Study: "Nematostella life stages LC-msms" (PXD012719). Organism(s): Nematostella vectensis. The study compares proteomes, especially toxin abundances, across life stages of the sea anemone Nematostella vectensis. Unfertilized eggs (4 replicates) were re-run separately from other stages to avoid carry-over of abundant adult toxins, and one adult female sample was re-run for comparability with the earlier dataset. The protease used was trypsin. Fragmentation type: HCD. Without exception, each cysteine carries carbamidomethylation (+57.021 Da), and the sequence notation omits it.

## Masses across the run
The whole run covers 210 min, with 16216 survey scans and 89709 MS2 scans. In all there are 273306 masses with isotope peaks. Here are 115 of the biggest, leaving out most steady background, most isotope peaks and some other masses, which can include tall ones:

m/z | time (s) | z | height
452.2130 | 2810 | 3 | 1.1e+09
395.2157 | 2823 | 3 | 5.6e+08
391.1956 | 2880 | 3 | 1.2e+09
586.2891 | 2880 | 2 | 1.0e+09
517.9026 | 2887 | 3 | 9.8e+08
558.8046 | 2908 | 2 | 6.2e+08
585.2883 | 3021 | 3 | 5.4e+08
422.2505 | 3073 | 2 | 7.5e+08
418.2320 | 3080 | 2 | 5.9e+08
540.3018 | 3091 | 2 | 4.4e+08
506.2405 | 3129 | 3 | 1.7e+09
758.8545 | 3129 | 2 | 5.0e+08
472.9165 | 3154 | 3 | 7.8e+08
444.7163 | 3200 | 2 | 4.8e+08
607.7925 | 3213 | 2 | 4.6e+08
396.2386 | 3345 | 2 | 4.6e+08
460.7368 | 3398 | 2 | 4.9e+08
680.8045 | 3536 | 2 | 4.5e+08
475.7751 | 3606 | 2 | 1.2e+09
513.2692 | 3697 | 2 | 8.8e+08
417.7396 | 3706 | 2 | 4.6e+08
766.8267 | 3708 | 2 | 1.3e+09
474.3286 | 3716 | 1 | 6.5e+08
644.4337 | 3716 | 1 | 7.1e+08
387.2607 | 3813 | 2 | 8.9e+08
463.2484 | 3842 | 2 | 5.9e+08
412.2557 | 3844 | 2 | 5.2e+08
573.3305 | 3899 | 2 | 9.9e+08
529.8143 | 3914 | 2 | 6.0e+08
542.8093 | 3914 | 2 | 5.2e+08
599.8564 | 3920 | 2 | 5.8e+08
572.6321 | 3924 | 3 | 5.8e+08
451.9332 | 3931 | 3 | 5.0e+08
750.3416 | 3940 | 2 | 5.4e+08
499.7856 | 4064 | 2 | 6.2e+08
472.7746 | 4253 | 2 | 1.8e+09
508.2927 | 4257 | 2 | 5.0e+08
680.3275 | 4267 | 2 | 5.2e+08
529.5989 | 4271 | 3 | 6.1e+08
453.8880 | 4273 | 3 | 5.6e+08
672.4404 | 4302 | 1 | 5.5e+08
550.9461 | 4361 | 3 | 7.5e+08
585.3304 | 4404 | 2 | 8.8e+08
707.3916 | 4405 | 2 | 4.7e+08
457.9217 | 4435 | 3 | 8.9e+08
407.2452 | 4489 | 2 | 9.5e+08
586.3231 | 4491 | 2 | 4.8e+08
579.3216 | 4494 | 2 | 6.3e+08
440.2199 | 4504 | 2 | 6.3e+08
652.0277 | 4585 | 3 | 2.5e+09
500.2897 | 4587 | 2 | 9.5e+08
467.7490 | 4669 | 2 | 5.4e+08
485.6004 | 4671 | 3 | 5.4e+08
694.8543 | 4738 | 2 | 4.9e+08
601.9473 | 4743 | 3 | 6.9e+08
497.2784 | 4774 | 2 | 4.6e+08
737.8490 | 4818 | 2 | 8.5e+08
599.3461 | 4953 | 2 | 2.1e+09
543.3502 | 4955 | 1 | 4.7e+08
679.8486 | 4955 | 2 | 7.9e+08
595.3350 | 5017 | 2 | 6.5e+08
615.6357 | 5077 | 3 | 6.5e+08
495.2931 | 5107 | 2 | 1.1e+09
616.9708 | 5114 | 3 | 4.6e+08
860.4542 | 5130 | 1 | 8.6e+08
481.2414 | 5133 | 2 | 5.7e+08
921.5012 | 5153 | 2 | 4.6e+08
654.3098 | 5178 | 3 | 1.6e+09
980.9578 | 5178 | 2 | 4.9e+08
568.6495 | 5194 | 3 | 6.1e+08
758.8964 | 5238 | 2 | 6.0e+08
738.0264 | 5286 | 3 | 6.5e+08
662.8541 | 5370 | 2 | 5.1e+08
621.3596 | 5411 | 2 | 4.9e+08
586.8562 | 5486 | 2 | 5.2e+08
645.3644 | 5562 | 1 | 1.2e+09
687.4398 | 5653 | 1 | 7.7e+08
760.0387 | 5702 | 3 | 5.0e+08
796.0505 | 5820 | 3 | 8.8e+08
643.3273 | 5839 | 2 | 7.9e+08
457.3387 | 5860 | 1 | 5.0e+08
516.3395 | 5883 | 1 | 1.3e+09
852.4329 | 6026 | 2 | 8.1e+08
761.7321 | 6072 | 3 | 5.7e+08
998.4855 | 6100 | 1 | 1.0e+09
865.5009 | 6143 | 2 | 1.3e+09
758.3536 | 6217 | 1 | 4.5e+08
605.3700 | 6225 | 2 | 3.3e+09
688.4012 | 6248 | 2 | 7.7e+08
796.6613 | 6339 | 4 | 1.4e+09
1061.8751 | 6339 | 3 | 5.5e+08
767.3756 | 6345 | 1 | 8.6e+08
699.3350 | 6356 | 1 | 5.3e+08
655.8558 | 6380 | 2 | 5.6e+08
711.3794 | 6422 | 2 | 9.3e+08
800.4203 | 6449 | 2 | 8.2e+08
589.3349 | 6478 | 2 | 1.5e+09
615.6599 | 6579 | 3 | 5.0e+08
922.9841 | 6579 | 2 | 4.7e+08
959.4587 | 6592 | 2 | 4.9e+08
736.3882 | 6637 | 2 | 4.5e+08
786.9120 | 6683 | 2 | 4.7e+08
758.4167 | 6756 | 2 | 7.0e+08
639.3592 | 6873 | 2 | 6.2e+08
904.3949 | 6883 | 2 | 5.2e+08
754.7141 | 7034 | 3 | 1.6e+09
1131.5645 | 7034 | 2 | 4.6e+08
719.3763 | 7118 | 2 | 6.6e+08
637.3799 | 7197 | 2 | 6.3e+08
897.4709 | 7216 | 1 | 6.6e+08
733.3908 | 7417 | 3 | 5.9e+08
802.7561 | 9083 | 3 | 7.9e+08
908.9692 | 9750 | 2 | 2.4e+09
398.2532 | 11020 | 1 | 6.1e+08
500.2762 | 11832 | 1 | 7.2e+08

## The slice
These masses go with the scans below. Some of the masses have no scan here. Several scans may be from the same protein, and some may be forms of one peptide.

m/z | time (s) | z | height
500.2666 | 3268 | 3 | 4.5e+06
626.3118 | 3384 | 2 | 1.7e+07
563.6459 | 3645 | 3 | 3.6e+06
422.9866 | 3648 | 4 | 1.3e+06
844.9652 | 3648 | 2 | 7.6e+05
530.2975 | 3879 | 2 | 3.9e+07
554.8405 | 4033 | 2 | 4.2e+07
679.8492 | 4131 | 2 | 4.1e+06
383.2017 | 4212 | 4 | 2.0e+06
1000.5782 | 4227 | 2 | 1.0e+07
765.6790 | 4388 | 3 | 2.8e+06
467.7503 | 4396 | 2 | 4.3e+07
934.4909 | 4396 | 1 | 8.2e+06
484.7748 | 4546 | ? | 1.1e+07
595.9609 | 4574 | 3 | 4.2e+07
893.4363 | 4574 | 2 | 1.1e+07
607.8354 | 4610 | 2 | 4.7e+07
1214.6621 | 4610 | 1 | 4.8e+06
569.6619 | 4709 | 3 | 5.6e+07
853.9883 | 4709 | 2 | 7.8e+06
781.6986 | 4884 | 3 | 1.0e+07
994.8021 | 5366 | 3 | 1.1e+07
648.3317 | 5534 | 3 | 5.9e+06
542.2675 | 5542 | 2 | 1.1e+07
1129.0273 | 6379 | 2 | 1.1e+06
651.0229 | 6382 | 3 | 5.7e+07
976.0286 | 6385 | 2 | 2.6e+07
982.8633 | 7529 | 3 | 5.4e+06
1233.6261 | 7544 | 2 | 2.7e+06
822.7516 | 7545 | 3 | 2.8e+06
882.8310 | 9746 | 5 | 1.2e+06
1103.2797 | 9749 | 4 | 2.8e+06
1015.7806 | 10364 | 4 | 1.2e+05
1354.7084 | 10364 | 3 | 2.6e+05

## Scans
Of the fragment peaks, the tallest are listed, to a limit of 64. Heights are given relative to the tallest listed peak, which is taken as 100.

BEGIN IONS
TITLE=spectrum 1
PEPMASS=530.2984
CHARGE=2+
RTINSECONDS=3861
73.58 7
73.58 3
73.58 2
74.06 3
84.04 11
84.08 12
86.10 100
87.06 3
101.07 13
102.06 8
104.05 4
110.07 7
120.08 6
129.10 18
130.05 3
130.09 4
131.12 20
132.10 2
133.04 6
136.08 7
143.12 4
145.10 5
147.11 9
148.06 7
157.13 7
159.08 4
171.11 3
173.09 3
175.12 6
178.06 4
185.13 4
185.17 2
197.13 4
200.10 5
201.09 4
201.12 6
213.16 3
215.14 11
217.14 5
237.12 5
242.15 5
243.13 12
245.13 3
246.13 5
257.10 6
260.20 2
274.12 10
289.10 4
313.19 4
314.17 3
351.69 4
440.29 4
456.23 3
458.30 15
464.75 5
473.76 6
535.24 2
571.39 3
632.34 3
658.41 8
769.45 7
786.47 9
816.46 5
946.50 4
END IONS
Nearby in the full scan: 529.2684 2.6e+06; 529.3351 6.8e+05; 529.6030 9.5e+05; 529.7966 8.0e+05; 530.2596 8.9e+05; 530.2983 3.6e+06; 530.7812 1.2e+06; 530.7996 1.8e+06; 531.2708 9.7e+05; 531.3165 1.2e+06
Leading candidate: ICQSLPTLK, very strong, 99%
Peaks accounted for:
m/z 147.11: y1
m/z 260.20: y2
m/z 458.30: y4
m/z 571.39: y5
m/z 658.41: y6
m/z 786.47: y7
m/z 946.50: y8
m/z 473.76: y8^2
m/z 274.12: b2
m/z 129.10: y1-18
m/z 130.09: y1-17
m/z 440.29: y4-18
m/z 769.45: y7-17
m/z 464.75: y8-18^2
m/z 246.13: a2
m/z 197.13: TL-18 internal
m/z 201.12: SL internal
m/z 215.14: TL internal
m/z 289.10: CQ internal
m/z 74.06: immonium T
m/z 84.04: immonium Q-17
m/z 84.08: immonium K-17
m/z 86.10: immonium L/I
m/z 101.07: immonium Q
m/z 133.04: immonium C(cam)

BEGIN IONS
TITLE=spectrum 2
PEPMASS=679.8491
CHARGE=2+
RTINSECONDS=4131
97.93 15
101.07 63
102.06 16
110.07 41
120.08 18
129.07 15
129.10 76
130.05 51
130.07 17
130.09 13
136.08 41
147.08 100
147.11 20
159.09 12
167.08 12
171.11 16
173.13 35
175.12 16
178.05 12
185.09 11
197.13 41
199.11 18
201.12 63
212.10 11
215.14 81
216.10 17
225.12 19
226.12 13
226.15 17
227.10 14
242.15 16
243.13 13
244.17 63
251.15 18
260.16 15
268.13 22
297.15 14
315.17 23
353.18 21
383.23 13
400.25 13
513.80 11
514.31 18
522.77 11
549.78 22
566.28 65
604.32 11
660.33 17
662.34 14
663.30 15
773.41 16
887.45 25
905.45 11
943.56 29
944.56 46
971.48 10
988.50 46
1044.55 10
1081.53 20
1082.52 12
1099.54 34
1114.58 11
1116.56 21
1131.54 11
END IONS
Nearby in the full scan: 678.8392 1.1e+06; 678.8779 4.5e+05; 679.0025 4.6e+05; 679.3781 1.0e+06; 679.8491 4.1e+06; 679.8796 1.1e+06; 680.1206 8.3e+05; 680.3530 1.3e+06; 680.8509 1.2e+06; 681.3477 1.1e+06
Leading candidate: EIQTNLREDLQ, very strong, 99%
Peaks accounted for:
m/z 147.08: y1
m/z 260.16: y2
m/z 660.33: y5
m/z 773.41: y6
m/z 887.45: y7
m/z 988.50: y8
m/z 1116.56: y9
m/z 243.13: b2
m/z 1099.54: b9
m/z 129.07: y1-18
m/z 130.05: y1-17
m/z 242.15: y2-18
m/z 971.48: y8-17
m/z 549.78: y9-18^2
m/z 225.12: b2-18
m/z 353.18: b3-18
m/z 1081.53: b9-18
m/z 102.06: a1
m/z 215.14: a2
m/z 101.07: immonium Q

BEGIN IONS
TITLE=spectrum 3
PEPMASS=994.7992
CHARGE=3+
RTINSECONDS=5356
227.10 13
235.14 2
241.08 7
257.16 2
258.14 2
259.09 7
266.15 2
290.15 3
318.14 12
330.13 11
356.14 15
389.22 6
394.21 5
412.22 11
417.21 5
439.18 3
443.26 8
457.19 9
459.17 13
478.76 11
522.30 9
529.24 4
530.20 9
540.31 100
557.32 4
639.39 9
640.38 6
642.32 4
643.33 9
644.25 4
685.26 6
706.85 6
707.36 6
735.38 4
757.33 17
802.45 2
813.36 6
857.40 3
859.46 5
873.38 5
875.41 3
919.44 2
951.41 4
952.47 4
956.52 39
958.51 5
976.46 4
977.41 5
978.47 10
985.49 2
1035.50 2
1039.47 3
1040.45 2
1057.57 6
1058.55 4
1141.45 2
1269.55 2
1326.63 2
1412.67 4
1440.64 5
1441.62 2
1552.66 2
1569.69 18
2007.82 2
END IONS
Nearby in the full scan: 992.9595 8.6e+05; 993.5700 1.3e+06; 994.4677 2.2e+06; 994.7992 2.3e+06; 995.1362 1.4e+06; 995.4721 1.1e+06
Leading candidate: (+43.01)-SEAEANLKPLDDDEPEETPGYVPPAQK, very weak, 30%
Peaks accounted for:
m/z 443.26: y4
m/z 540.31: y5
m/z 639.39: y6
m/z 802.45: y7
m/z 859.46: y8
m/z 956.52: y9
m/z 478.76: y9^2
m/z 1057.57: y10
m/z 706.85: y13^2
m/z 1326.63: b12
m/z 1441.62: b13
m/z 257.16: y2-18
m/z 258.14: y2-17
m/z 1040.45: y19-17^2
m/z 1552.66: b14-18
m/z 266.15: PPA internal
m/z 318.14: PGY internal
m/z 330.13: EAE internal
m/z 356.14: EPE internal
m/z 394.21: PPAQ internal
m/z 417.21: PGYV internal
m/z 457.19: PEET internal
m/z 459.17: LDDD internal
m/z 685.26: PLDDDE internal
m/z 707.36: y13^2 isotope

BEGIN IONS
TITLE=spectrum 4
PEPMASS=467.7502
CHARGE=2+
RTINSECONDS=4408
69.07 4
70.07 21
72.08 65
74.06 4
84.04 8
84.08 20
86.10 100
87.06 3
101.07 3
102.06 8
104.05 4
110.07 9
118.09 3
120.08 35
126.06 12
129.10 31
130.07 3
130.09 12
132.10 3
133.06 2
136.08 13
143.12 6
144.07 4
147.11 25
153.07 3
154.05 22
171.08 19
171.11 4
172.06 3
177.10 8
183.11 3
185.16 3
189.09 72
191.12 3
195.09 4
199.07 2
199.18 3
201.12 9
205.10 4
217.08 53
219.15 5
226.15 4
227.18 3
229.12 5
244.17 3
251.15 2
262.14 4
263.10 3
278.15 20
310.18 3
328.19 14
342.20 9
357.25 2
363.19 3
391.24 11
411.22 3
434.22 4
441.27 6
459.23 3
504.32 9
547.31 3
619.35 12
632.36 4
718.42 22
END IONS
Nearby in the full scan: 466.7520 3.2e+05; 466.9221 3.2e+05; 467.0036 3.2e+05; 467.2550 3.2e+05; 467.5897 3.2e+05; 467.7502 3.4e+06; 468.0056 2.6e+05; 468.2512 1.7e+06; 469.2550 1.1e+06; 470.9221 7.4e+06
Leading candidate: SEVDILMK, very strong, 99%
Peaks accounted for:
m/z 147.11: y1
m/z 278.15: y2
m/z 391.24: y3
m/z 504.32: y4
m/z 619.35: y5
m/z 310.18: y5^2
m/z 718.42: y6
m/z 217.08: b2
m/z 129.10: y1-18
m/z 130.09: y1-17
m/z 199.07: b2-18
m/z 189.09: a2
m/z 199.18: IL-28 internal
m/z 201.12: EV-28 internal
m/z 227.18: IL internal
m/z 229.12: EV internal
m/z 328.19: VDI internal
m/z 342.20: DIL internal
m/z 441.27: VDIL internal
m/z 72.08: immonium V
m/z 84.04: immonium E-18
m/z 84.08: immonium K-17
m/z 86.10: immonium L/I
m/z 102.06: immonium E
m/z 104.05: immonium M

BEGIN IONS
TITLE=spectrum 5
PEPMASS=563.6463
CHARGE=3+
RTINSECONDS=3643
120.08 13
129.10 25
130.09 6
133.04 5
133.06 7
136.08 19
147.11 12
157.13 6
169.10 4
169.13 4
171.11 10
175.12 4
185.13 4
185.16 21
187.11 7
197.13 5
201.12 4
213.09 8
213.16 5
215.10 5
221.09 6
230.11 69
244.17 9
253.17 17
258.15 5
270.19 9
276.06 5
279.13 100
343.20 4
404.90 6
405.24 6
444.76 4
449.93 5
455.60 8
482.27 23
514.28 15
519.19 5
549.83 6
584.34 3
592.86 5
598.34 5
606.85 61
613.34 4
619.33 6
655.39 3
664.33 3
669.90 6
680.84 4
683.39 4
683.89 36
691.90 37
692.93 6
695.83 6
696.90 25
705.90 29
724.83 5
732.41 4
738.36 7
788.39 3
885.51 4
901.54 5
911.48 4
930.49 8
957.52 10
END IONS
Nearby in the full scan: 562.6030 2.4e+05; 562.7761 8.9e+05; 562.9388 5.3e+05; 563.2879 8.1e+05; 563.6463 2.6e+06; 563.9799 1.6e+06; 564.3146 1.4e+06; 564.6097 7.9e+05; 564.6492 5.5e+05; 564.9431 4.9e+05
Leading candidate: LRPDHIRPLNPTPY, very strong, 99%
Peaks accounted for:
m/z 279.13: y2
m/z 957.52: y8
m/z 270.19: b2
m/z 482.27: b4
m/z 619.33: b5
m/z 732.41: b6
m/z 444.76: b7^2
m/z 549.83: b9^2
m/z 606.85: b10^2
m/z 705.90: b12^2
m/z 253.17: b2-17
m/z 175.12: b3-18^2
m/z 598.34: b10-17^2
m/z 696.90: b12-18^2
m/z 213.09: PD internal
m/z 136.08: immonium Y

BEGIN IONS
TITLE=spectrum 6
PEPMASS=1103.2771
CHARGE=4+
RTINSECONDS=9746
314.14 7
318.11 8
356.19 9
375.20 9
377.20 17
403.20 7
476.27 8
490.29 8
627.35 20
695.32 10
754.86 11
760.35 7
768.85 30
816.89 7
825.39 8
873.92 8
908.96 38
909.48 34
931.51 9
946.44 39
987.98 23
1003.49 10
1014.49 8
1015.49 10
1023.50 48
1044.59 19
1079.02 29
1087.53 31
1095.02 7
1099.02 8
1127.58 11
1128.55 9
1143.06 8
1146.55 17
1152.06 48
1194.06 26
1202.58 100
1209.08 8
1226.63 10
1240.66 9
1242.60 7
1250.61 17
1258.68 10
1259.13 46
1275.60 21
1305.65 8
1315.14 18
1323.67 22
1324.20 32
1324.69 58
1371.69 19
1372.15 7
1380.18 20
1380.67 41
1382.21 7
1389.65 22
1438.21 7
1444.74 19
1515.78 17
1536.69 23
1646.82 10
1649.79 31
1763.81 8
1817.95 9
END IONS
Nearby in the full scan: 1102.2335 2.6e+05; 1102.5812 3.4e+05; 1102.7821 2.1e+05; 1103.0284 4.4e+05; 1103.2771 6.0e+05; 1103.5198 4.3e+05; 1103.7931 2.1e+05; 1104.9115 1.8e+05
Leading candidate: TETYGLSAHSVENFLNQLTEQANDVMAGFLEENKHLTEK with an M+2 precursor, moderate, 75%; alternatively TETYGLSAHSVENFLN(+0.98)QLTEQANDVMAGFLEENKHLTEK with an M+1 precursor, very weak, 15%; alternatively TETYGLSAHSVENFLNQ(+0.98)LTEQANDVMAGFLEENKHLTEK with an M+1 precursor, very weak, 5%
The 1 Da shift has two readings: isotope or deamidation.
Fragments explained for the leading candidate:
m/z 377.20: y3
m/z 490.29: y4
m/z 627.35: y5
m/z 1127.58: y9
m/z 1240.66: y10
m/z 1444.74: y12
m/z 1515.78: y13
m/z 1646.82: y14
m/z 987.98: y17^2
m/z 1023.50: y18^2
m/z 1087.53: y19^2
m/z 1152.06: y20^2
m/z 1202.58: y21^2
m/z 1259.13: y22^2
m/z 1380.18: y24^2
m/z 1146.55: b11
m/z 1275.60: b12
m/z 1389.65: b13
m/z 695.32: b13^2
m/z 1536.69: b14
m/z 768.85: b14^2
m/z 1649.79: b15
m/z 825.39: b15^2
m/z 1763.81: b16
m/z 946.44: b17^2
m/z 1014.49: y18-18^2
m/z 1079.02: y19-17^2
m/z 1143.06: y20-18^2
m/z 1194.06: y21-17^2
m/z 1250.61: y22-17^2
m/z 314.14: b3-18
m/z 1128.55: b11-18
m/z 760.35: b14-17^2
m/z 816.89: b15-17^2
m/z 873.92: b16-17^2
m/z 1209.08: b22-17^2
m/z 356.19: LNQ internal
m/z 375.20: NFL internal
m/z 1380.67: y24^2 isotope

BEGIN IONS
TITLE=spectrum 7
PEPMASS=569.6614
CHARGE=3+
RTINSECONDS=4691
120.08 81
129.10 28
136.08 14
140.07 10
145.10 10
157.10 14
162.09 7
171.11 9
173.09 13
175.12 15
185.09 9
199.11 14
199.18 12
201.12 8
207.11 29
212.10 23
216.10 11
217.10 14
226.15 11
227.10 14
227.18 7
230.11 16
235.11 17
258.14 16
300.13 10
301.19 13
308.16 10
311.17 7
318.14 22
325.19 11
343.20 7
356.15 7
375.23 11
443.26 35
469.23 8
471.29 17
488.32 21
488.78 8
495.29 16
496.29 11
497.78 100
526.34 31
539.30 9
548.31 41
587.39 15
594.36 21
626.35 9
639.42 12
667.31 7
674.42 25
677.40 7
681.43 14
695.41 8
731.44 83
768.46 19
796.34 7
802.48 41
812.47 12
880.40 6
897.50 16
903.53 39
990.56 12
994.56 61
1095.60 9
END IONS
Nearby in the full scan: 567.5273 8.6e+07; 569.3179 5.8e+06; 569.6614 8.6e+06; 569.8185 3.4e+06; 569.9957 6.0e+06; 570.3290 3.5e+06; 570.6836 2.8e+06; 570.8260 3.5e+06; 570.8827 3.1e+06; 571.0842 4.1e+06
Leading candidate: QTLLGVTPEELPKGPK, very strong, 99%
Peaks accounted for:
m/z 301.19: y3
m/z 526.34: y5
m/z 639.42: y6
m/z 768.46: y7
m/z 897.50: y8
m/z 994.56: y9
m/z 497.78: y9^2
m/z 1095.60: y10
m/z 548.31: y10^2
m/z 626.35: y12^2
m/z 230.11: b2
m/z 343.20: b3
m/z 129.10: y1-18
m/z 226.15: y2-18
m/z 488.78: y9-18^2
m/z 539.30: y10-18^2
m/z 212.10: b2-18
m/z 325.19: b3-18
m/z 495.29: b5-18
m/z 594.36: b6-18
m/z 695.41: b7-18
m/z 258.14: GVT internal
m/z 356.15: PEE internal
m/z 469.23: PEEL internal

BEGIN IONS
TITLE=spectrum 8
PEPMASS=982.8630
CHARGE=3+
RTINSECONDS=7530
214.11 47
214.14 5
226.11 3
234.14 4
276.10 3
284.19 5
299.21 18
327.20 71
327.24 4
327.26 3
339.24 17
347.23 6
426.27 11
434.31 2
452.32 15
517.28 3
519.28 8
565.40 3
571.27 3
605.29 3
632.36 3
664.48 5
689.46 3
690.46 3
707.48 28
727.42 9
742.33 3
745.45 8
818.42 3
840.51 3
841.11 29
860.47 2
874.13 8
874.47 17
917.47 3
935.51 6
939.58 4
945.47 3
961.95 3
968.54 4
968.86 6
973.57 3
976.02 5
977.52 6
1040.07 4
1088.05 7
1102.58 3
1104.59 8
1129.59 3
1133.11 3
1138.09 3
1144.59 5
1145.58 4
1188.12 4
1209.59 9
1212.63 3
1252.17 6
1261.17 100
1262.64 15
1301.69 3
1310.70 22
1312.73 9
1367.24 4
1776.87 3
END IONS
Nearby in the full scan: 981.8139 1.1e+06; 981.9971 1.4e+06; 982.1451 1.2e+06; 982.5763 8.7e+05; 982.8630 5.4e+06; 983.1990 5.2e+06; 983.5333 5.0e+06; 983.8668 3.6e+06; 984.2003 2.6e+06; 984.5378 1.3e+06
Leading candidate: (+43.01)-VAIVPTDEKGNPVRDPIELDLIGDISK, strong, 85%
Peaks accounted for:
m/z 347.23: y3
m/z 519.28: y5
m/z 632.36: y6
m/z 745.45: y7
m/z 860.47: y8
m/z 973.57: y9
m/z 1102.58: y10
m/z 1312.73: y12
m/z 976.02: y18^2
m/z 1040.07: y19^2
m/z 1104.59: y20^2
m/z 1212.63: y22^2
m/z 1261.17: y23^2
m/z 1310.70: y24^2
m/z 874.13: y24^3
m/z 1367.24: y25^2
m/z 935.51: y26^3
m/z 327.20: b3
m/z 426.27: b4
m/z 1252.17: y23-18^2
m/z 1301.69: y24-18^2
m/z 299.21: a3
m/z 571.27: PTDEK internal
m/z 874.47: y24^3 isotope

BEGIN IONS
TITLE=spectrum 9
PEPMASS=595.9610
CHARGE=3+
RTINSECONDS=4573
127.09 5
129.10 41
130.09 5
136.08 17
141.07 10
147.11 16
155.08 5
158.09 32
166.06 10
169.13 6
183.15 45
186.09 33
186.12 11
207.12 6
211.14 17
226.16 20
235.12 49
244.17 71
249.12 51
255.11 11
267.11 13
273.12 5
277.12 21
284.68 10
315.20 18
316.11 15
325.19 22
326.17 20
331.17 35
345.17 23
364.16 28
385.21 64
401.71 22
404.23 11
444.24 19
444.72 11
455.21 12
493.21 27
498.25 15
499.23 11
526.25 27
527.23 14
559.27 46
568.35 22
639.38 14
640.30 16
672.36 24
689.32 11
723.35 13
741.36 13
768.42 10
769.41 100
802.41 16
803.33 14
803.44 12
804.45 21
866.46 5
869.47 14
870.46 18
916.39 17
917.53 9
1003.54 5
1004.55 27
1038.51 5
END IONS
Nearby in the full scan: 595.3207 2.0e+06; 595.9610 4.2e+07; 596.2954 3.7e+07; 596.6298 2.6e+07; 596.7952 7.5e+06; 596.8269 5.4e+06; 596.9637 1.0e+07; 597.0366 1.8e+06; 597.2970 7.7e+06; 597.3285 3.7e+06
Leading candidate: FEPHEYLTPIDEAPK, very strong, 99%
Peaks accounted for:
m/z 147.11: y1
m/z 244.17: y2
m/z 315.20: y3
m/z 444.24: y4
m/z 559.27: y5
m/z 672.36: y6
m/z 769.41: y7
m/z 385.21: y7^2
m/z 870.46: y8
m/z 277.12: b2
m/z 803.33: b6
m/z 129.10: y1-18
m/z 130.09: y1-17
m/z 226.16: y2-18
m/z 249.12: a2
m/z 316.11: DEA internal
m/z 364.16: EPH internal
m/z 455.21: PIDE internal
m/z 493.21: EPHE internal
m/z 526.25: PIDEA internal
m/z 741.36: PHEYLT internal
m/z 136.08: immonium Y

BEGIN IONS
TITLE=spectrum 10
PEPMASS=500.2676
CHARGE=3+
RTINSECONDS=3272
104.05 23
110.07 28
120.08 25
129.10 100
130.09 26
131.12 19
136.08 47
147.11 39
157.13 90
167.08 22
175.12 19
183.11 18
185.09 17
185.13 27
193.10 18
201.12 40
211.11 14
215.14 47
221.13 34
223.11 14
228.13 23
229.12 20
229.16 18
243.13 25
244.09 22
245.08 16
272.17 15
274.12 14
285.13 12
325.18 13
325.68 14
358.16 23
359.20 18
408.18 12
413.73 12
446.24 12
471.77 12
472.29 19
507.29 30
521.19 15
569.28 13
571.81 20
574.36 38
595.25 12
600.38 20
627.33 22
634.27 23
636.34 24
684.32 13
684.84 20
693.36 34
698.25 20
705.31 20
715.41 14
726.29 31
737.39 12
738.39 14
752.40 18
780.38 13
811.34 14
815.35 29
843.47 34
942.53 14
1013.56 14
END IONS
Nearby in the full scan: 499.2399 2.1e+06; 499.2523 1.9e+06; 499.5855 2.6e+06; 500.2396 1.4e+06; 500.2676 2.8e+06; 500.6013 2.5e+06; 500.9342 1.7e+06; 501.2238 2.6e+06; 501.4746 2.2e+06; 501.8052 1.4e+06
Leading candidate: INEEAVQDKLSPR, very strong, 99%
Peaks accounted for:
m/z 175.12: y1
m/z 272.17: y2
m/z 359.20: y3
m/z 472.29: y4
m/z 600.38: y5
m/z 715.41: y6
m/z 843.47: y7
m/z 942.53: y8
m/z 471.77: y8^2
m/z 1013.56: y9
m/z 507.29: y9^2
m/z 571.81: y10^2
m/z 636.34: y11^2
m/z 693.36: y12^2
m/z 228.13: b2
m/z 413.73: y7-17^2
m/z 627.33: y11-18^2
m/z 684.84: y12-17^2
m/z 211.11: b2-17

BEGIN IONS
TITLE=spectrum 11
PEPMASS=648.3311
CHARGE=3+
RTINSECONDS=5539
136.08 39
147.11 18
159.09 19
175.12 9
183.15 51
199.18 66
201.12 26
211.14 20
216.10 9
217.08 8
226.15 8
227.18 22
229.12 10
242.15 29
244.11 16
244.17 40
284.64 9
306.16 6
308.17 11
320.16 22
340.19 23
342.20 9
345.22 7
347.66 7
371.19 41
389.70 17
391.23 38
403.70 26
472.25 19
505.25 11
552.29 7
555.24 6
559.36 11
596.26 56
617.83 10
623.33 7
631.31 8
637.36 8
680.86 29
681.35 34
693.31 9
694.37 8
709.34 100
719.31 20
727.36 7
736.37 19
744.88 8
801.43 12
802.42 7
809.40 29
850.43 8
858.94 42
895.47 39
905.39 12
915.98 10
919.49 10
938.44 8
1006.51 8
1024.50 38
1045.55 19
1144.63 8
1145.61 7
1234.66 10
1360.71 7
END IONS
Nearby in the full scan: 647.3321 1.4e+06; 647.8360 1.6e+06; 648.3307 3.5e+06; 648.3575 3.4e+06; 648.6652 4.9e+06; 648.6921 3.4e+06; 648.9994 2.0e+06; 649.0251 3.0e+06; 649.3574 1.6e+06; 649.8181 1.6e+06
Leading candidate: AVHGCALPIEGSNFVFPK, very strong, 99%
Peaks accounted for:
m/z 147.11: y1
m/z 244.17: y2
m/z 391.23: y3
m/z 895.47: y8
m/z 1024.50: y9
m/z 617.83: y11^2
m/z 308.17: b3
m/z 596.26: b6
m/z 709.34: b7
m/z 403.70: b8^2
m/z 727.36: b14^2
m/z 226.15: y2-18
m/z 1006.51: y9-18
m/z 809.40: y15-18^2
m/z 681.35: a7
m/z 340.19: PIE internal

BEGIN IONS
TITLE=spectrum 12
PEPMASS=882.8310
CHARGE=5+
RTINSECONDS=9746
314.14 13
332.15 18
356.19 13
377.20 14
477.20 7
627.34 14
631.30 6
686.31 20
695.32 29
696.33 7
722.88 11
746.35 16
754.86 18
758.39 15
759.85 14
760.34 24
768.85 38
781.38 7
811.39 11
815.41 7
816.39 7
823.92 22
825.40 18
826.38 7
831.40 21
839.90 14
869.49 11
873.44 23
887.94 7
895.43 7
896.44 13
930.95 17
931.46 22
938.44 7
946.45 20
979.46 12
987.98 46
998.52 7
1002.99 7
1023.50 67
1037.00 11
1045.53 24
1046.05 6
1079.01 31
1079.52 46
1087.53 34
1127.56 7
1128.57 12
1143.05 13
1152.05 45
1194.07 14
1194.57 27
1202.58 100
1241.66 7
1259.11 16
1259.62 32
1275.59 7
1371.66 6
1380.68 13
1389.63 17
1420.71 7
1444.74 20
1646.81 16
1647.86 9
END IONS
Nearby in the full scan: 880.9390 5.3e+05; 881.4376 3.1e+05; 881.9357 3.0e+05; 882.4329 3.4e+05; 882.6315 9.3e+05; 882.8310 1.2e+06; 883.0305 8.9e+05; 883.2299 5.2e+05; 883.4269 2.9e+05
Leading candidate: TETYGLSAHSVENFLNQLTEQANDVMAGFLEENKHLTEK with an M+2 precursor, very strong, 98%
Peaks accounted for:
m/z 377.20: y3
m/z 627.34: y5
m/z 869.49: y7
m/z 998.52: y8
m/z 1127.56: y9
m/z 1444.74: y12
m/z 722.88: y12^2
m/z 758.39: y13^2
m/z 1646.81: y14
m/z 823.92: y14^2
m/z 873.44: y15^2
m/z 930.95: y16^2
m/z 987.98: y17^2
m/z 1023.50: y18^2
m/z 1087.53: y19^2
m/z 1152.05: y20^2
m/z 1202.58: y21^2
m/z 1259.11: y22^2
m/z 332.15: b3
m/z 1275.59: b12
m/z 1389.63: b13
m/z 695.32: b13^2
m/z 768.85: b14^2
m/z 825.40: b15^2
m/z 946.45: b17^2
m/z 1002.99: b18^2
m/z 815.41: y14-17^2
m/z 979.46: y17-17^2
m/z 1079.01: y19-17^2
m/z 1143.05: y20-18^2
m/z 1194.07: y21-17^2
m/z 1371.66: y24-17^2
m/z 314.14: b3-18
m/z 477.20: b4-18
m/z 686.31: b13-18^2
m/z 759.85: b14-18^2
m/z 760.34: b14-17^2
m/z 816.39: b15-18^2
m/z 356.19: LNQ internal
m/z 931.46: y16^2 isotope
m/z 1079.52: y19-17^2 isotope
m/z 1128.57: y9 isotope
m/z 1194.57: y21-17^2 isotope
m/z 1259.62: y22^2 isotope

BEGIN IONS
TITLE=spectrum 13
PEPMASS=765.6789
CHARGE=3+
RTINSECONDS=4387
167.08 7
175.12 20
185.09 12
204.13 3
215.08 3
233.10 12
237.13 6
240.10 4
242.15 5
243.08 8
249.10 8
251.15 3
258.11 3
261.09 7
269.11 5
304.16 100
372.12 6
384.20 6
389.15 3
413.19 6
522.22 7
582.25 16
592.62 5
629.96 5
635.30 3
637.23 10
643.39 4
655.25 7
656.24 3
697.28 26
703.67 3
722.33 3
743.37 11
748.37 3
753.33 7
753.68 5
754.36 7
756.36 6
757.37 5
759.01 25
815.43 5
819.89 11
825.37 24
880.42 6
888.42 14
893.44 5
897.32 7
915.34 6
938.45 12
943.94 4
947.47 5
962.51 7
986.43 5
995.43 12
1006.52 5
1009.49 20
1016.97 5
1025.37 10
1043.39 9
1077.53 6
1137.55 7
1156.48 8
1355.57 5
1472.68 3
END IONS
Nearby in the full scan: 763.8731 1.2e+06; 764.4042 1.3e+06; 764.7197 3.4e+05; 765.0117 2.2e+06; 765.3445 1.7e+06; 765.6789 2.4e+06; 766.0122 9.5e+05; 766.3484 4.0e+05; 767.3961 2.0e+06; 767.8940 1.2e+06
Leading candidate: EMEQHMEQLQALKDYDER with an M+2 precursor, very strong, 99%
Peaks accounted for:
m/z 175.12: y1
m/z 304.16: y2
m/z 582.25: y4
m/z 697.28: y5
m/z 825.37: y6
m/z 413.19: y6^2
m/z 938.45: y7
m/z 1009.49: y8
m/z 1137.55: y9
m/z 819.89: y13^2
m/z 888.42: y14^2
m/z 635.30: y15^3
m/z 1016.97: y16^2
m/z 261.09: b2
m/z 655.25: b5
m/z 915.34: b7
m/z 1043.39: b8
m/z 1156.48: b9
m/z 1355.57: b11
m/z 995.43: b16^2
m/z 943.94: y15-17^2
m/z 243.08: b2-18
m/z 372.12: b3-18
m/z 637.23: b5-18
m/z 897.32: b7-18
m/z 1025.37: b8-18
m/z 986.43: b16-18^2
m/z 233.10: a2
m/z 759.01: p-18^3
m/z 240.10: EQ-18 internal
m/z 242.15: QL internal
m/z 258.11: EQ internal
m/z 269.11: HM internal
m/z 389.15: MEQ internal
m/z 522.22: KDYD internal

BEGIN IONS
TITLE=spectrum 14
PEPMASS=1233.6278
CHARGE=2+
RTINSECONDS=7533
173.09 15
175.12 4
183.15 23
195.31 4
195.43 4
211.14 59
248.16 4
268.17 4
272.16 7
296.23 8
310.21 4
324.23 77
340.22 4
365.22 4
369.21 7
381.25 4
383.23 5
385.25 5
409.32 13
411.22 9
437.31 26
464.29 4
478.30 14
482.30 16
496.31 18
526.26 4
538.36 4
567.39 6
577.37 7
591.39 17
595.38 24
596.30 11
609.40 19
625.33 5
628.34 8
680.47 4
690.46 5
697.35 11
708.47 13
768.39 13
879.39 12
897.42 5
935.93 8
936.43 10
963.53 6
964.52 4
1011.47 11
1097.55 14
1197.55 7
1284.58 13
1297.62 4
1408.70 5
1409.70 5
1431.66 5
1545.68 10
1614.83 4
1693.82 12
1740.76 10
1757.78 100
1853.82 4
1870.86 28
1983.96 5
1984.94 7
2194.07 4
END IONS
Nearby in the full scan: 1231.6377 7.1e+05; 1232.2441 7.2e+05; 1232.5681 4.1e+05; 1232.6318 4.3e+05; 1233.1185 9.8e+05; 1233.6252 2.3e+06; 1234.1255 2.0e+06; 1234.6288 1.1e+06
Leading candidate: TAVPLILPDNFSWNEATGQYTK with an M+1 precursor, very strong, 99%
Peaks accounted for:
m/z 248.16: y2
m/z 411.22: y3
m/z 596.30: y5
m/z 697.35: y6
m/z 768.39: y7
m/z 897.42: y8
m/z 1011.47: y9
m/z 1197.55: y10
m/z 1284.58: y11
m/z 1431.66: y12
m/z 1545.68: y13
m/z 1757.78: y15
m/z 879.39: y15^2
m/z 1870.86: y16
m/z 935.93: y16^2
m/z 1983.96: y17
m/z 2194.07: y19
m/z 1097.55: y19^2
m/z 173.09: b2
m/z 272.16: b3
m/z 369.21: b4
m/z 482.30: b5
m/z 595.38: b6
m/z 708.47: b7
m/z 1740.76: y15-17
m/z 1853.82: y16-17
m/z 464.29: b5-18
m/z 577.37: b6-18
m/z 690.46: b7-18
m/z 680.47: a7
m/z 183.15: PL-28 internal
m/z 211.14: PL internal
m/z 268.17: AVP internal
m/z 310.21: VPL internal
m/z 324.23: PLI internal
m/z 381.25: AVPL internal
m/z 437.31: PLIL internal
m/z 936.43: y16^2 isotope

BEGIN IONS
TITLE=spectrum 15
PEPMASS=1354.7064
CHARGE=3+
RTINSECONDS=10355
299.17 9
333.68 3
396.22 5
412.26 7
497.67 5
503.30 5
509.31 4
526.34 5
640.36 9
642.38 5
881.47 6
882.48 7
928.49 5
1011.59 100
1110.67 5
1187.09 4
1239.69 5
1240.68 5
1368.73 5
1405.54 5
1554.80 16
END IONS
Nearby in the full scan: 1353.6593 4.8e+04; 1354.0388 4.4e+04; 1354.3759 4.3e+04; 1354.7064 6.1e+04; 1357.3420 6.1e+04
Leading candidate: IANLLDPGSPFLELSQLAGYELYGEEEVPAGGIITGIGR with an M+3 precursor, strong, 90%
Peaks accounted for:
m/z 503.30: y5
m/z 1011.59: y11
m/z 1110.67: y12
m/z 1239.69: y13
m/z 1368.73: y14
m/z 1554.80: y16
m/z 299.17: b3
m/z 412.26: b4
m/z 640.36: b6
m/z 881.47: b9
m/z 396.22: PAGGI internal

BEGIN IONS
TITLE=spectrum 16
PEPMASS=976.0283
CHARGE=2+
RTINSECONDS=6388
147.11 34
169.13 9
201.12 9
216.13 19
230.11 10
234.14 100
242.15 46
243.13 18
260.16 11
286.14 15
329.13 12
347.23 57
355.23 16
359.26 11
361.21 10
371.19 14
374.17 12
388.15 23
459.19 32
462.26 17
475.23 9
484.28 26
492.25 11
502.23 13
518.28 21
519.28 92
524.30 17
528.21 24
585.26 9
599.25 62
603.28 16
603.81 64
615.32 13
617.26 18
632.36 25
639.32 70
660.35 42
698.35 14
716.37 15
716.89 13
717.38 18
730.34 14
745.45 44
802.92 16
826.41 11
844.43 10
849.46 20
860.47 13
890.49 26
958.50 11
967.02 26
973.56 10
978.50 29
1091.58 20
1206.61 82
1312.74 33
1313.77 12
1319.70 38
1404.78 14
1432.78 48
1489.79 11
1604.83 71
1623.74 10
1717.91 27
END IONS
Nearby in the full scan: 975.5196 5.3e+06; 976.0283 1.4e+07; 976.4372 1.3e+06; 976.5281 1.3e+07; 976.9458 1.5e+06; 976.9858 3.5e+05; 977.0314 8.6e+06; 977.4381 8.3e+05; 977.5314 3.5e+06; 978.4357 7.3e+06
Compared with scan 8, this peptide measures about 995.53 Da lighter. The peaks in common include that scan's y3, y5, y6, y7, y8, y9 and y12.
Leading candidate: GNPVRDPIELDLIGDISK, very strong, 99%
Peaks accounted for:
m/z 147.11: y1
m/z 234.14: y2
m/z 347.23: y3
m/z 462.26: y4
m/z 519.28: y5
m/z 632.36: y6
m/z 745.45: y7
m/z 860.47: y8
m/z 973.56: y9
m/z 1312.74: y12
m/z 890.49: y16^2
m/z 524.30: b5
m/z 639.32: b6
m/z 849.46: b8
m/z 978.50: b9
m/z 1091.58: b10
m/z 1206.61: b11
m/z 603.81: b11^2
m/z 1319.70: b12
m/z 660.35: b12^2
m/z 1432.78: b13
m/z 716.89: b13^2
m/z 1489.79: b14
m/z 1604.83: b15
m/z 802.92: b15^2
m/z 1717.91: b16
m/z 216.13: y2-18
m/z 1404.78: a13
m/z 967.02: p-18^2
m/z 201.12: IS internal
m/z 243.13: IE internal
m/z 286.14: IGD internal

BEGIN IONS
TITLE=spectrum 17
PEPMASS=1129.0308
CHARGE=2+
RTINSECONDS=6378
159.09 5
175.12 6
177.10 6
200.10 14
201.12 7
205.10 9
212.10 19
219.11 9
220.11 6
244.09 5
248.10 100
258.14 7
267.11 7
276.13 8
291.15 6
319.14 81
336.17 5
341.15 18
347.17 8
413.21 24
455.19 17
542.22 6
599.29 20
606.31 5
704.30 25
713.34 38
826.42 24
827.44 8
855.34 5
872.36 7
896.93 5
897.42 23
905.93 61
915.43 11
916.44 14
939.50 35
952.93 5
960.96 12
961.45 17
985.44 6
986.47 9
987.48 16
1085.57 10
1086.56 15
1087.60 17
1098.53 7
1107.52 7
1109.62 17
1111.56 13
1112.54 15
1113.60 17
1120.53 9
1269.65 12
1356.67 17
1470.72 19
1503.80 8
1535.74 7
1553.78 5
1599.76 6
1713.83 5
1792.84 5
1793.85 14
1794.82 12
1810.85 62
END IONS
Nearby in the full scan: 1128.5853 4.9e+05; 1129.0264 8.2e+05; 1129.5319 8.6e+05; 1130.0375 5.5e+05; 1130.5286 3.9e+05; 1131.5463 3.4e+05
Leading candidate: (+43.01)-GFAQPNENSCGILLNWHEK, strong, 90%
Peaks accounted for:
m/z 413.21: y3
m/z 599.29: y4
m/z 713.34: y5
m/z 826.42: y6
m/z 939.50: y7
m/z 1109.62: y9
m/z 1269.65: y10
m/z 1356.67: y11
m/z 1470.72: y12
m/z 1599.76: y13
m/z 1810.85: y15
m/z 905.93: y15^2
m/z 248.10: b2
m/z 319.14: b3
m/z 258.14: y2-18
m/z 1792.84: y15-18
m/z 896.93: y15-18^2
m/z 897.42: y15-17^2
m/z 960.96: y16-18^2
m/z 961.45: y16-17^2
m/z 220.11: a2
m/z 291.15: a3
m/z 200.10: AQ internal
m/z 212.10: PN internal
m/z 219.11: FA internal
m/z 244.09: NE internal
m/z 267.11: HE internal
m/z 341.15: PNE internal
m/z 347.17: FAQ internal
m/z 455.19: PNEN internal
m/z 542.22: PNENS internal
m/z 159.09: immonium W

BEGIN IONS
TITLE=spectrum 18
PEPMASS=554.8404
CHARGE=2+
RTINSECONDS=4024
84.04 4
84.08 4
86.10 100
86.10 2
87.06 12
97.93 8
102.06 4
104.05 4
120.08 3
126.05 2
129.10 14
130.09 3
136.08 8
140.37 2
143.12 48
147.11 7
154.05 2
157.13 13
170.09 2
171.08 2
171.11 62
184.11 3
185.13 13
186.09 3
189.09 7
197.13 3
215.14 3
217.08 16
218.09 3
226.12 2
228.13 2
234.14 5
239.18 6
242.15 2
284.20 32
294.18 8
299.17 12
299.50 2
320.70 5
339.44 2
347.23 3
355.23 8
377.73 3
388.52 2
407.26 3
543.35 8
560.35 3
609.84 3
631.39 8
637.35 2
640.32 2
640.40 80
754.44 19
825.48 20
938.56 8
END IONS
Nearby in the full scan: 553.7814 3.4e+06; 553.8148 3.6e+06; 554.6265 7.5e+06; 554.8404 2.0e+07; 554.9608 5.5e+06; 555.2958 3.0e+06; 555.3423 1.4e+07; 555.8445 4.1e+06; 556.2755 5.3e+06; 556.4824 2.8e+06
Leading candidate: AVLANPPVLSK, very strong, 99%
Peaks accounted for:
m/z 147.11: y1
m/z 234.14: y2
m/z 347.23: y3
m/z 543.35: y5
m/z 640.40: y6
m/z 320.70: y6^2
m/z 754.44: y7
m/z 377.73: y7^2
m/z 825.48: y8
m/z 938.56: y9
m/z 171.11: b2
m/z 284.20: b3
m/z 355.23: b4
m/z 129.10: y1-18
m/z 130.09: y1-17
m/z 143.12: a2
m/z 157.13: LA-28 internal
m/z 185.13: LA internal
m/z 186.09: AN internal
m/z 197.13: PV internal
m/z 294.18: PPV internal
m/z 299.17: LAN internal
m/z 407.26: PPVL internal
m/z 84.08: immonium K-17
m/z 86.10: immonium L/I
m/z 87.06: immonium N

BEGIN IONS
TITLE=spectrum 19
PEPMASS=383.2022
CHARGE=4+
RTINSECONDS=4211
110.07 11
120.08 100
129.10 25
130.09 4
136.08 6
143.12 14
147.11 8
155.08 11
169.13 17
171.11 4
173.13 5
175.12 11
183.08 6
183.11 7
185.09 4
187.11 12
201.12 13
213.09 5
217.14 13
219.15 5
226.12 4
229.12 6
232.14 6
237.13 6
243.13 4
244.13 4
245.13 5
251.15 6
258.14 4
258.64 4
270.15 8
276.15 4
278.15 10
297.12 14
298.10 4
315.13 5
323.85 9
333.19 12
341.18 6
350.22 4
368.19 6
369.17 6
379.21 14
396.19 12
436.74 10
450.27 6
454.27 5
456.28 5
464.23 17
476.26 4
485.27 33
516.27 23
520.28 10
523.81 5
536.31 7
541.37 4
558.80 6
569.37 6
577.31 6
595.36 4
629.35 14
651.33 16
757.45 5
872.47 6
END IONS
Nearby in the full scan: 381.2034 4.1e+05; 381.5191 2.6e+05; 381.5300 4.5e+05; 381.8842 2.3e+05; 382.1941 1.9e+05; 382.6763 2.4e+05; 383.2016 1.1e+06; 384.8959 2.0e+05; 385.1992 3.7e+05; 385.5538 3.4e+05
Leading candidate: QADVFPDKLHFGR, very strong, 99%
Peaks accounted for:
m/z 175.12: y1
m/z 232.14: y2
m/z 379.21: y3
m/z 516.27: y4
m/z 258.64: y4^2
m/z 629.35: y5
m/z 757.45: y6
m/z 872.47: y7
m/z 436.74: y7^2
m/z 485.27: y8^2
m/z 323.85: y8^3
m/z 558.80: y9^2
m/z 315.13: b3
m/z 476.26: y8-18^2
m/z 183.08: b2-17
m/z 297.12: b3-18
m/z 298.10: b3-17
m/z 396.19: b4-18
m/z 185.09: PD-28 internal
m/z 213.09: PD internal
m/z 244.13: DK internal
m/z 251.15: LH internal
m/z 341.18: PDK internal
m/z 454.27: PDKL internal
m/z 110.07: immonium H
m/z 120.08: immonium F

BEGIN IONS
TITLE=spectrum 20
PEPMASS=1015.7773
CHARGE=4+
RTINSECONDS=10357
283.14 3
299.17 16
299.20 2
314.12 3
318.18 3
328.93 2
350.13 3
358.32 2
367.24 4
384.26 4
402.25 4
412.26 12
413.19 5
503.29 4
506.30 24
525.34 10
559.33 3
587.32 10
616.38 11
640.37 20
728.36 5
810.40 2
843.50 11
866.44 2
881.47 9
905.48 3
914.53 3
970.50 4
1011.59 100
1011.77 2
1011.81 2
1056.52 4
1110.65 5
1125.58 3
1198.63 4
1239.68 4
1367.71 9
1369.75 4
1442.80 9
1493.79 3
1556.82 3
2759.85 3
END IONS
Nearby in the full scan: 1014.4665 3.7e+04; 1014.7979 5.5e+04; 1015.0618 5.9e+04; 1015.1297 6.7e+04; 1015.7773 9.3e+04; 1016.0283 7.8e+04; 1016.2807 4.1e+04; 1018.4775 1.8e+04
Leading candidate: IANLLDPGSPFLELSQLAGYELYGEEEVPAGGIITGIGR with an M+1 precursor, weak, 55%; alternatively IANLLDPGSPFLELSQ(+0.98)LAGYELYGEEEVPAGGIITGIGR, very weak, 35%
The 1 Da shift has two readings: isotope or deamidation.
Fragments explained for the leading candidate:
m/z 402.25: y4
m/z 503.29: y5
m/z 616.38: y6
m/z 843.50: y9
m/z 914.53: y10
m/z 1011.59: y11
m/z 506.30: y11^2
m/z 1110.65: y12
m/z 1239.68: y13
m/z 299.17: b3
m/z 412.26: b4
m/z 525.34: b5
m/z 640.37: b6
m/z 881.47: b9
m/z 1125.58: b11
m/z 1367.71: b13
m/z 384.26: a4
m/z 283.14: PAGG internal
m/z 350.13: GYE internal

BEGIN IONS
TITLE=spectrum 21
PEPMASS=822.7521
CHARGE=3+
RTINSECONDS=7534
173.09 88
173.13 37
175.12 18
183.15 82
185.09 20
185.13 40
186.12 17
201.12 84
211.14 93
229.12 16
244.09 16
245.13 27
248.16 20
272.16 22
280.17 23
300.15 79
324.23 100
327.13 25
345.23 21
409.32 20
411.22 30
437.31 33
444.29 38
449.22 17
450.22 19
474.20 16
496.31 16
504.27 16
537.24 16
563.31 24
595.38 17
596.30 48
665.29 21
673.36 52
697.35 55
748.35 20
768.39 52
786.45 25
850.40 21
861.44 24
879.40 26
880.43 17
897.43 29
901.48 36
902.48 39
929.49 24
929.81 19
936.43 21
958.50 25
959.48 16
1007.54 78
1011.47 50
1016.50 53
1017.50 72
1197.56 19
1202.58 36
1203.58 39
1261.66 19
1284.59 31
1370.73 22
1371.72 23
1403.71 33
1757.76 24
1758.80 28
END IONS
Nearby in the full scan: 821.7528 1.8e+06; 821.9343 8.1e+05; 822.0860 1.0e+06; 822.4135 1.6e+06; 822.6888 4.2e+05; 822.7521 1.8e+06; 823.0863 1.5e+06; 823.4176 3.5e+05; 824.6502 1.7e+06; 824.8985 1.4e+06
Leading candidate: TAVPLILPDNFSWNEATGQYTK with an M+1 precursor, very strong, 99%
Peaks accounted for:
m/z 248.16: y2
m/z 411.22: y3
m/z 596.30: y5
m/z 697.35: y6
m/z 768.39: y7
m/z 897.43: y8
m/z 449.22: y8^2
m/z 1011.47: y9
m/z 1197.56: y10
m/z 1284.59: y11
m/z 1757.76: y15
m/z 879.40: y15^2
m/z 173.09: b2
m/z 272.16: b3
m/z 595.38: b6
m/z 324.23: PLI internal
m/z 327.13: PDN internal
m/z 437.31: PLIL internal
m/z 474.20: PDNF internal

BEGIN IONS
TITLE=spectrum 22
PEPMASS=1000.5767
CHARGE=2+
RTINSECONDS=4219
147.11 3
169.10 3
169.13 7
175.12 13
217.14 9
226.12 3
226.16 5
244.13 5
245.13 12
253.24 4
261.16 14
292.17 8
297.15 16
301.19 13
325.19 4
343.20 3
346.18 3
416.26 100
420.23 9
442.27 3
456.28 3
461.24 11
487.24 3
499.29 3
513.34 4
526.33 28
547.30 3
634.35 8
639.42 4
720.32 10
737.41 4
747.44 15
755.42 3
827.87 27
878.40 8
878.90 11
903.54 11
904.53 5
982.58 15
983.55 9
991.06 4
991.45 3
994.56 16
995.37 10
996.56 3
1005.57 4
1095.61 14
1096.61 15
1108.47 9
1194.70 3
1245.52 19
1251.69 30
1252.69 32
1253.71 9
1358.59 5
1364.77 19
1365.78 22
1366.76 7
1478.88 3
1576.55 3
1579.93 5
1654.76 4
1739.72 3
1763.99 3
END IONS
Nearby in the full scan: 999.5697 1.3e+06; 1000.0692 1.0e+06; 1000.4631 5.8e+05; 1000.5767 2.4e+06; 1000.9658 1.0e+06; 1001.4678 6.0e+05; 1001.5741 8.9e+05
Leading candidate: YKQTLLGVTPEELPKGPK with an M+2 precursor, strong, 90%
Peaks accounted for:
m/z 147.11: y1
m/z 301.19: y3
m/z 526.33: y5
m/z 639.42: y6
m/z 994.56: y9
m/z 1095.61: y10
m/z 1251.69: y12
m/z 1364.77: y13
m/z 292.17: b2
m/z 420.23: b3
m/z 634.35: b5
m/z 747.44: b6
m/z 903.54: b8
m/z 226.16: y2-18
m/z 991.06: p-17^2
m/z 325.19: QTL-18 internal
m/z 343.20: QTL internal
m/z 456.28: QTLL internal
m/z 1096.61: y10 isotope
m/z 1252.69: y12 isotope
m/z 1365.78: y13 isotope

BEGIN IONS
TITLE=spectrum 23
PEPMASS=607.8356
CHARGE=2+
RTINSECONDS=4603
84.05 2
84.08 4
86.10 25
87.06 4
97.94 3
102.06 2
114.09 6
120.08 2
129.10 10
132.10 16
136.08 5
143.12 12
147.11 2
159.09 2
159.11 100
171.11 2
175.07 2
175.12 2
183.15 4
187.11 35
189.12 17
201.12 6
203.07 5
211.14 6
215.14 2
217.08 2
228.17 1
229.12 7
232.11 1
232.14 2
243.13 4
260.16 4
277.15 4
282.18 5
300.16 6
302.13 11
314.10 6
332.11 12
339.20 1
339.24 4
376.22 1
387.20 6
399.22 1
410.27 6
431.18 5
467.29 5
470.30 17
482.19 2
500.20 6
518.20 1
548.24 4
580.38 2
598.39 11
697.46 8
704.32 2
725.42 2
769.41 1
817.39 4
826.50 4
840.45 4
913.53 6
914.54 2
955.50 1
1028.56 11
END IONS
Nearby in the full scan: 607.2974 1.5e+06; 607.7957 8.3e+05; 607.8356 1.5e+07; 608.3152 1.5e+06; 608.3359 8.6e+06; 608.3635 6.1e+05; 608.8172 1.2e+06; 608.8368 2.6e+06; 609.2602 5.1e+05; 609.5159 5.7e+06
Leading candidate: SVDSEVKPIAGI, very strong, 99%
Peaks accounted for:
m/z 132.10: y1
m/z 189.12: y2
m/z 260.16: y3
m/z 470.30: y5
m/z 598.39: y6
m/z 697.46: y7
m/z 826.50: y8
m/z 913.53: y9
m/z 1028.56: y10
m/z 187.11: b2
m/z 302.13: b3
m/z 518.20: b5
m/z 114.09: y1-18
m/z 171.11: y2-18
m/z 500.20: b5-18
m/z 159.11: a2
m/z 175.07: DS-28 internal
m/z 183.15: PI-28 internal
m/z 201.12: EV-28 internal
m/z 203.07: DS internal
m/z 211.14: PI internal
m/z 217.08: SE internal
m/z 228.17: VK internal
m/z 229.12: EV internal
m/z 282.18: PIA internal
m/z 314.10: DSE-18 internal
m/z 332.11: DSE internal
m/z 339.20: PIAG internal
m/z 339.24: KPI internal
m/z 410.27: KPIA internal
m/z 431.18: VDSE internal
m/z 84.05: immonium E-18
m/z 84.08: immonium K-17
m/z 86.10: immonium L/I
m/z 102.06: immonium E

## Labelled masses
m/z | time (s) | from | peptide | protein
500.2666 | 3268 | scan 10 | INEEAVQDKLSPR | Guanylate-binding protein (A7RPM0)
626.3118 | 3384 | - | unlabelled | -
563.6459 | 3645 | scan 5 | LRPDHIRPLNPTPY | Nicotinate phosphoribosyltransferase (A7RQ43)
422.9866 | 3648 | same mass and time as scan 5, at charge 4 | LRPDHIRPLNPTPY | Nicotinate phosphoribosyltransferase (A7RQ43)
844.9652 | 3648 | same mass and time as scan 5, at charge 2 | LRPDHIRPLNPTPY | Nicotinate phosphoribosyltransferase (A7RQ43)
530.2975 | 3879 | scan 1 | ICQSLPTLK | Nicotinate phosphoribosyltransferase (A7RQ43)
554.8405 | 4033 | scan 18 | AVLANPPVLSK | Actin-related protein 2/3 complex subunit 5 (A7RWB9)
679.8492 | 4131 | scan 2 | EIQTNLREDLQ | Nicotinate phosphoribosyltransferase (A7RQ43)
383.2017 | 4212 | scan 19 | QADVFPDKLHFGR | methylcrotonoyl-CoA carboxylase (A7S0B5)
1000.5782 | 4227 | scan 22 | YKQTLLGVTPEELPKGPK with an M+2 precursor | Rho GDP-dissociation inhibitor 3 (A7SHH6)
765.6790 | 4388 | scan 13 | EMEQHMEQLQALKDYDER with an M+2 precursor | Guanylate-binding protein (A7RPM0)
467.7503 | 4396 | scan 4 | SEVDILMK | Actin-related protein 2/3 complex subunit 5 (A7RWB9)
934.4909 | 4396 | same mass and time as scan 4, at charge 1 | SEVDILMK | Actin-related protein 2/3 complex subunit 5 (A7RWB9)
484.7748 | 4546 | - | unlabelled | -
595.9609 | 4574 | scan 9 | FEPHEYLTPIDEAPK | Rho GDP-dissociation inhibitor 3 (A7SHH6)
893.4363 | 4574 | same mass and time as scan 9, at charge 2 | FEPHEYLTPIDEAPK | Rho GDP-dissociation inhibitor 3 (A7SHH6)
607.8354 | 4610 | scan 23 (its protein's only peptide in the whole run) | SVDSEVKPIAGI | Alpha-1,4 glucan phosphorylase (A7T8B9) (rests on one peptide)
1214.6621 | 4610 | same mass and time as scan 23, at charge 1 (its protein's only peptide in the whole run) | SVDSEVKPIAGI | Alpha-1,4 glucan phosphorylase (A7T8B9) (rests on one peptide)
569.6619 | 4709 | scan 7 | QTLLGVTPEELPKGPK | Rho GDP-dissociation inhibitor 3 (A7SHH6)
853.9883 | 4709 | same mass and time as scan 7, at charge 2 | QTLLGVTPEELPKGPK | Rho GDP-dissociation inhibitor 3 (A7SHH6)
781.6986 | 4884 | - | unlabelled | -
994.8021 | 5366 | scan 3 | (+43.01)-SEAEANLKPLDDDEPEETPGYVPPAQK (only a guess) | Rho GDP-dissociation inhibitor 3 (A7SHH6), if the peptide is right
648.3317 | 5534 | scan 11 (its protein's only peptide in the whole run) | AVHGCALPIEGSNFVFPK | Uncharacterized protein (A7RX76) (rests on one peptide)
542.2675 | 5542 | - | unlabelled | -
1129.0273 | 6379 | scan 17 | (+43.01)-GFAQPNENSCGILLNWHEK | Actin-related protein 2/3 complex subunit 5 (A7RWB9)
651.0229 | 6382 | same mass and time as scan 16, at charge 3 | GNPVRDPIELDLIGDISK | Rho GDP-dissociation inhibitor 3 (A7SHH6)
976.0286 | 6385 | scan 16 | GNPVRDPIELDLIGDISK | Rho GDP-dissociation inhibitor 3 (A7SHH6)
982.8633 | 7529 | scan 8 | (+43.01)-VAIVPTDEKGNPVRDPIELDLIGDISK | Rho GDP-dissociation inhibitor 3 (A7SHH6)
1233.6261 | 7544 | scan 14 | TAVPLILPDNFSWNEATGQYTK with an M+1 precursor | Guanylate-binding protein (A7RPM0)
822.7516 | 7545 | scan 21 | TAVPLILPDNFSWNEATGQYTK with an M+1 precursor | Guanylate-binding protein (A7RPM0)
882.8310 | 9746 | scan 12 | TETYGLSAHSVENFLNQLTEQANDVMAGFLEENKHLTEK with an M+2 precursor | Guanylate-binding protein (A7RPM0)
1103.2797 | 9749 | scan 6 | TETYGLSAHSVENFLNQLTEQANDVMAGFLEENKHLTEK with an M+2 precursor (uncertain) | Guanylate-binding protein (A7RPM0)
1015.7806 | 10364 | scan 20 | IANLLDPGSPFLELSQLAGYELYGEEEVPAGGIITGIGR with an M+1 precursor (uncertain) | methylcrotonoyl-CoA carboxylase (A7S0B5)
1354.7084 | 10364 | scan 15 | IANLLDPGSPFLELSQLAGYELYGEEEVPAGGIITGIGR with an M+3 precursor | methylcrotonoyl-CoA carboxylase (A7S0B5)

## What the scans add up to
- Scans 1, 2 and 5: 3 peptides of Nicotinate phosphoribosyltransferase (NEMVEDRAFT_v1g89511, A7RQ43). These scans cover residues 486-505 and 507-520 of its 546 residues.
- Scans 4, 17 and 18: 3 peptides of Actin-related protein 2/3 complex subunit 5 (NEMVEDRAFT_v1g182709, A7RWB9). These scans cover residues 56-66, 100-107 and 112-130 of its 150 residues.
- Scans 6, 10, 12, 13, 14 and 21: 4 peptides of Guanylate-binding protein (NEMVEDRAFT_v1g200212, A7RPM0). These scans cover residues 4-25, 150-162, 274-312 and 382-399 of its 586 residues.
- Scans 7, 8, 9, 16 and 22: 5 peptides of Rho GDP-dissociation inhibitor 3 (NEMVEDRAFT_v1g170702, A7SHH6). These scans cover residues 46-63, 70-96 and 154-168 of its 204 residues. Scan 3 may belong here too.
- Scans 15, 19 and 20: 2 peptides of methylcrotonoyl-CoA carboxylase (NEMVEDRAFT_v1g204823, A7S0B5). These scans cover residues 39-77 and 133-145 of its 515 residues.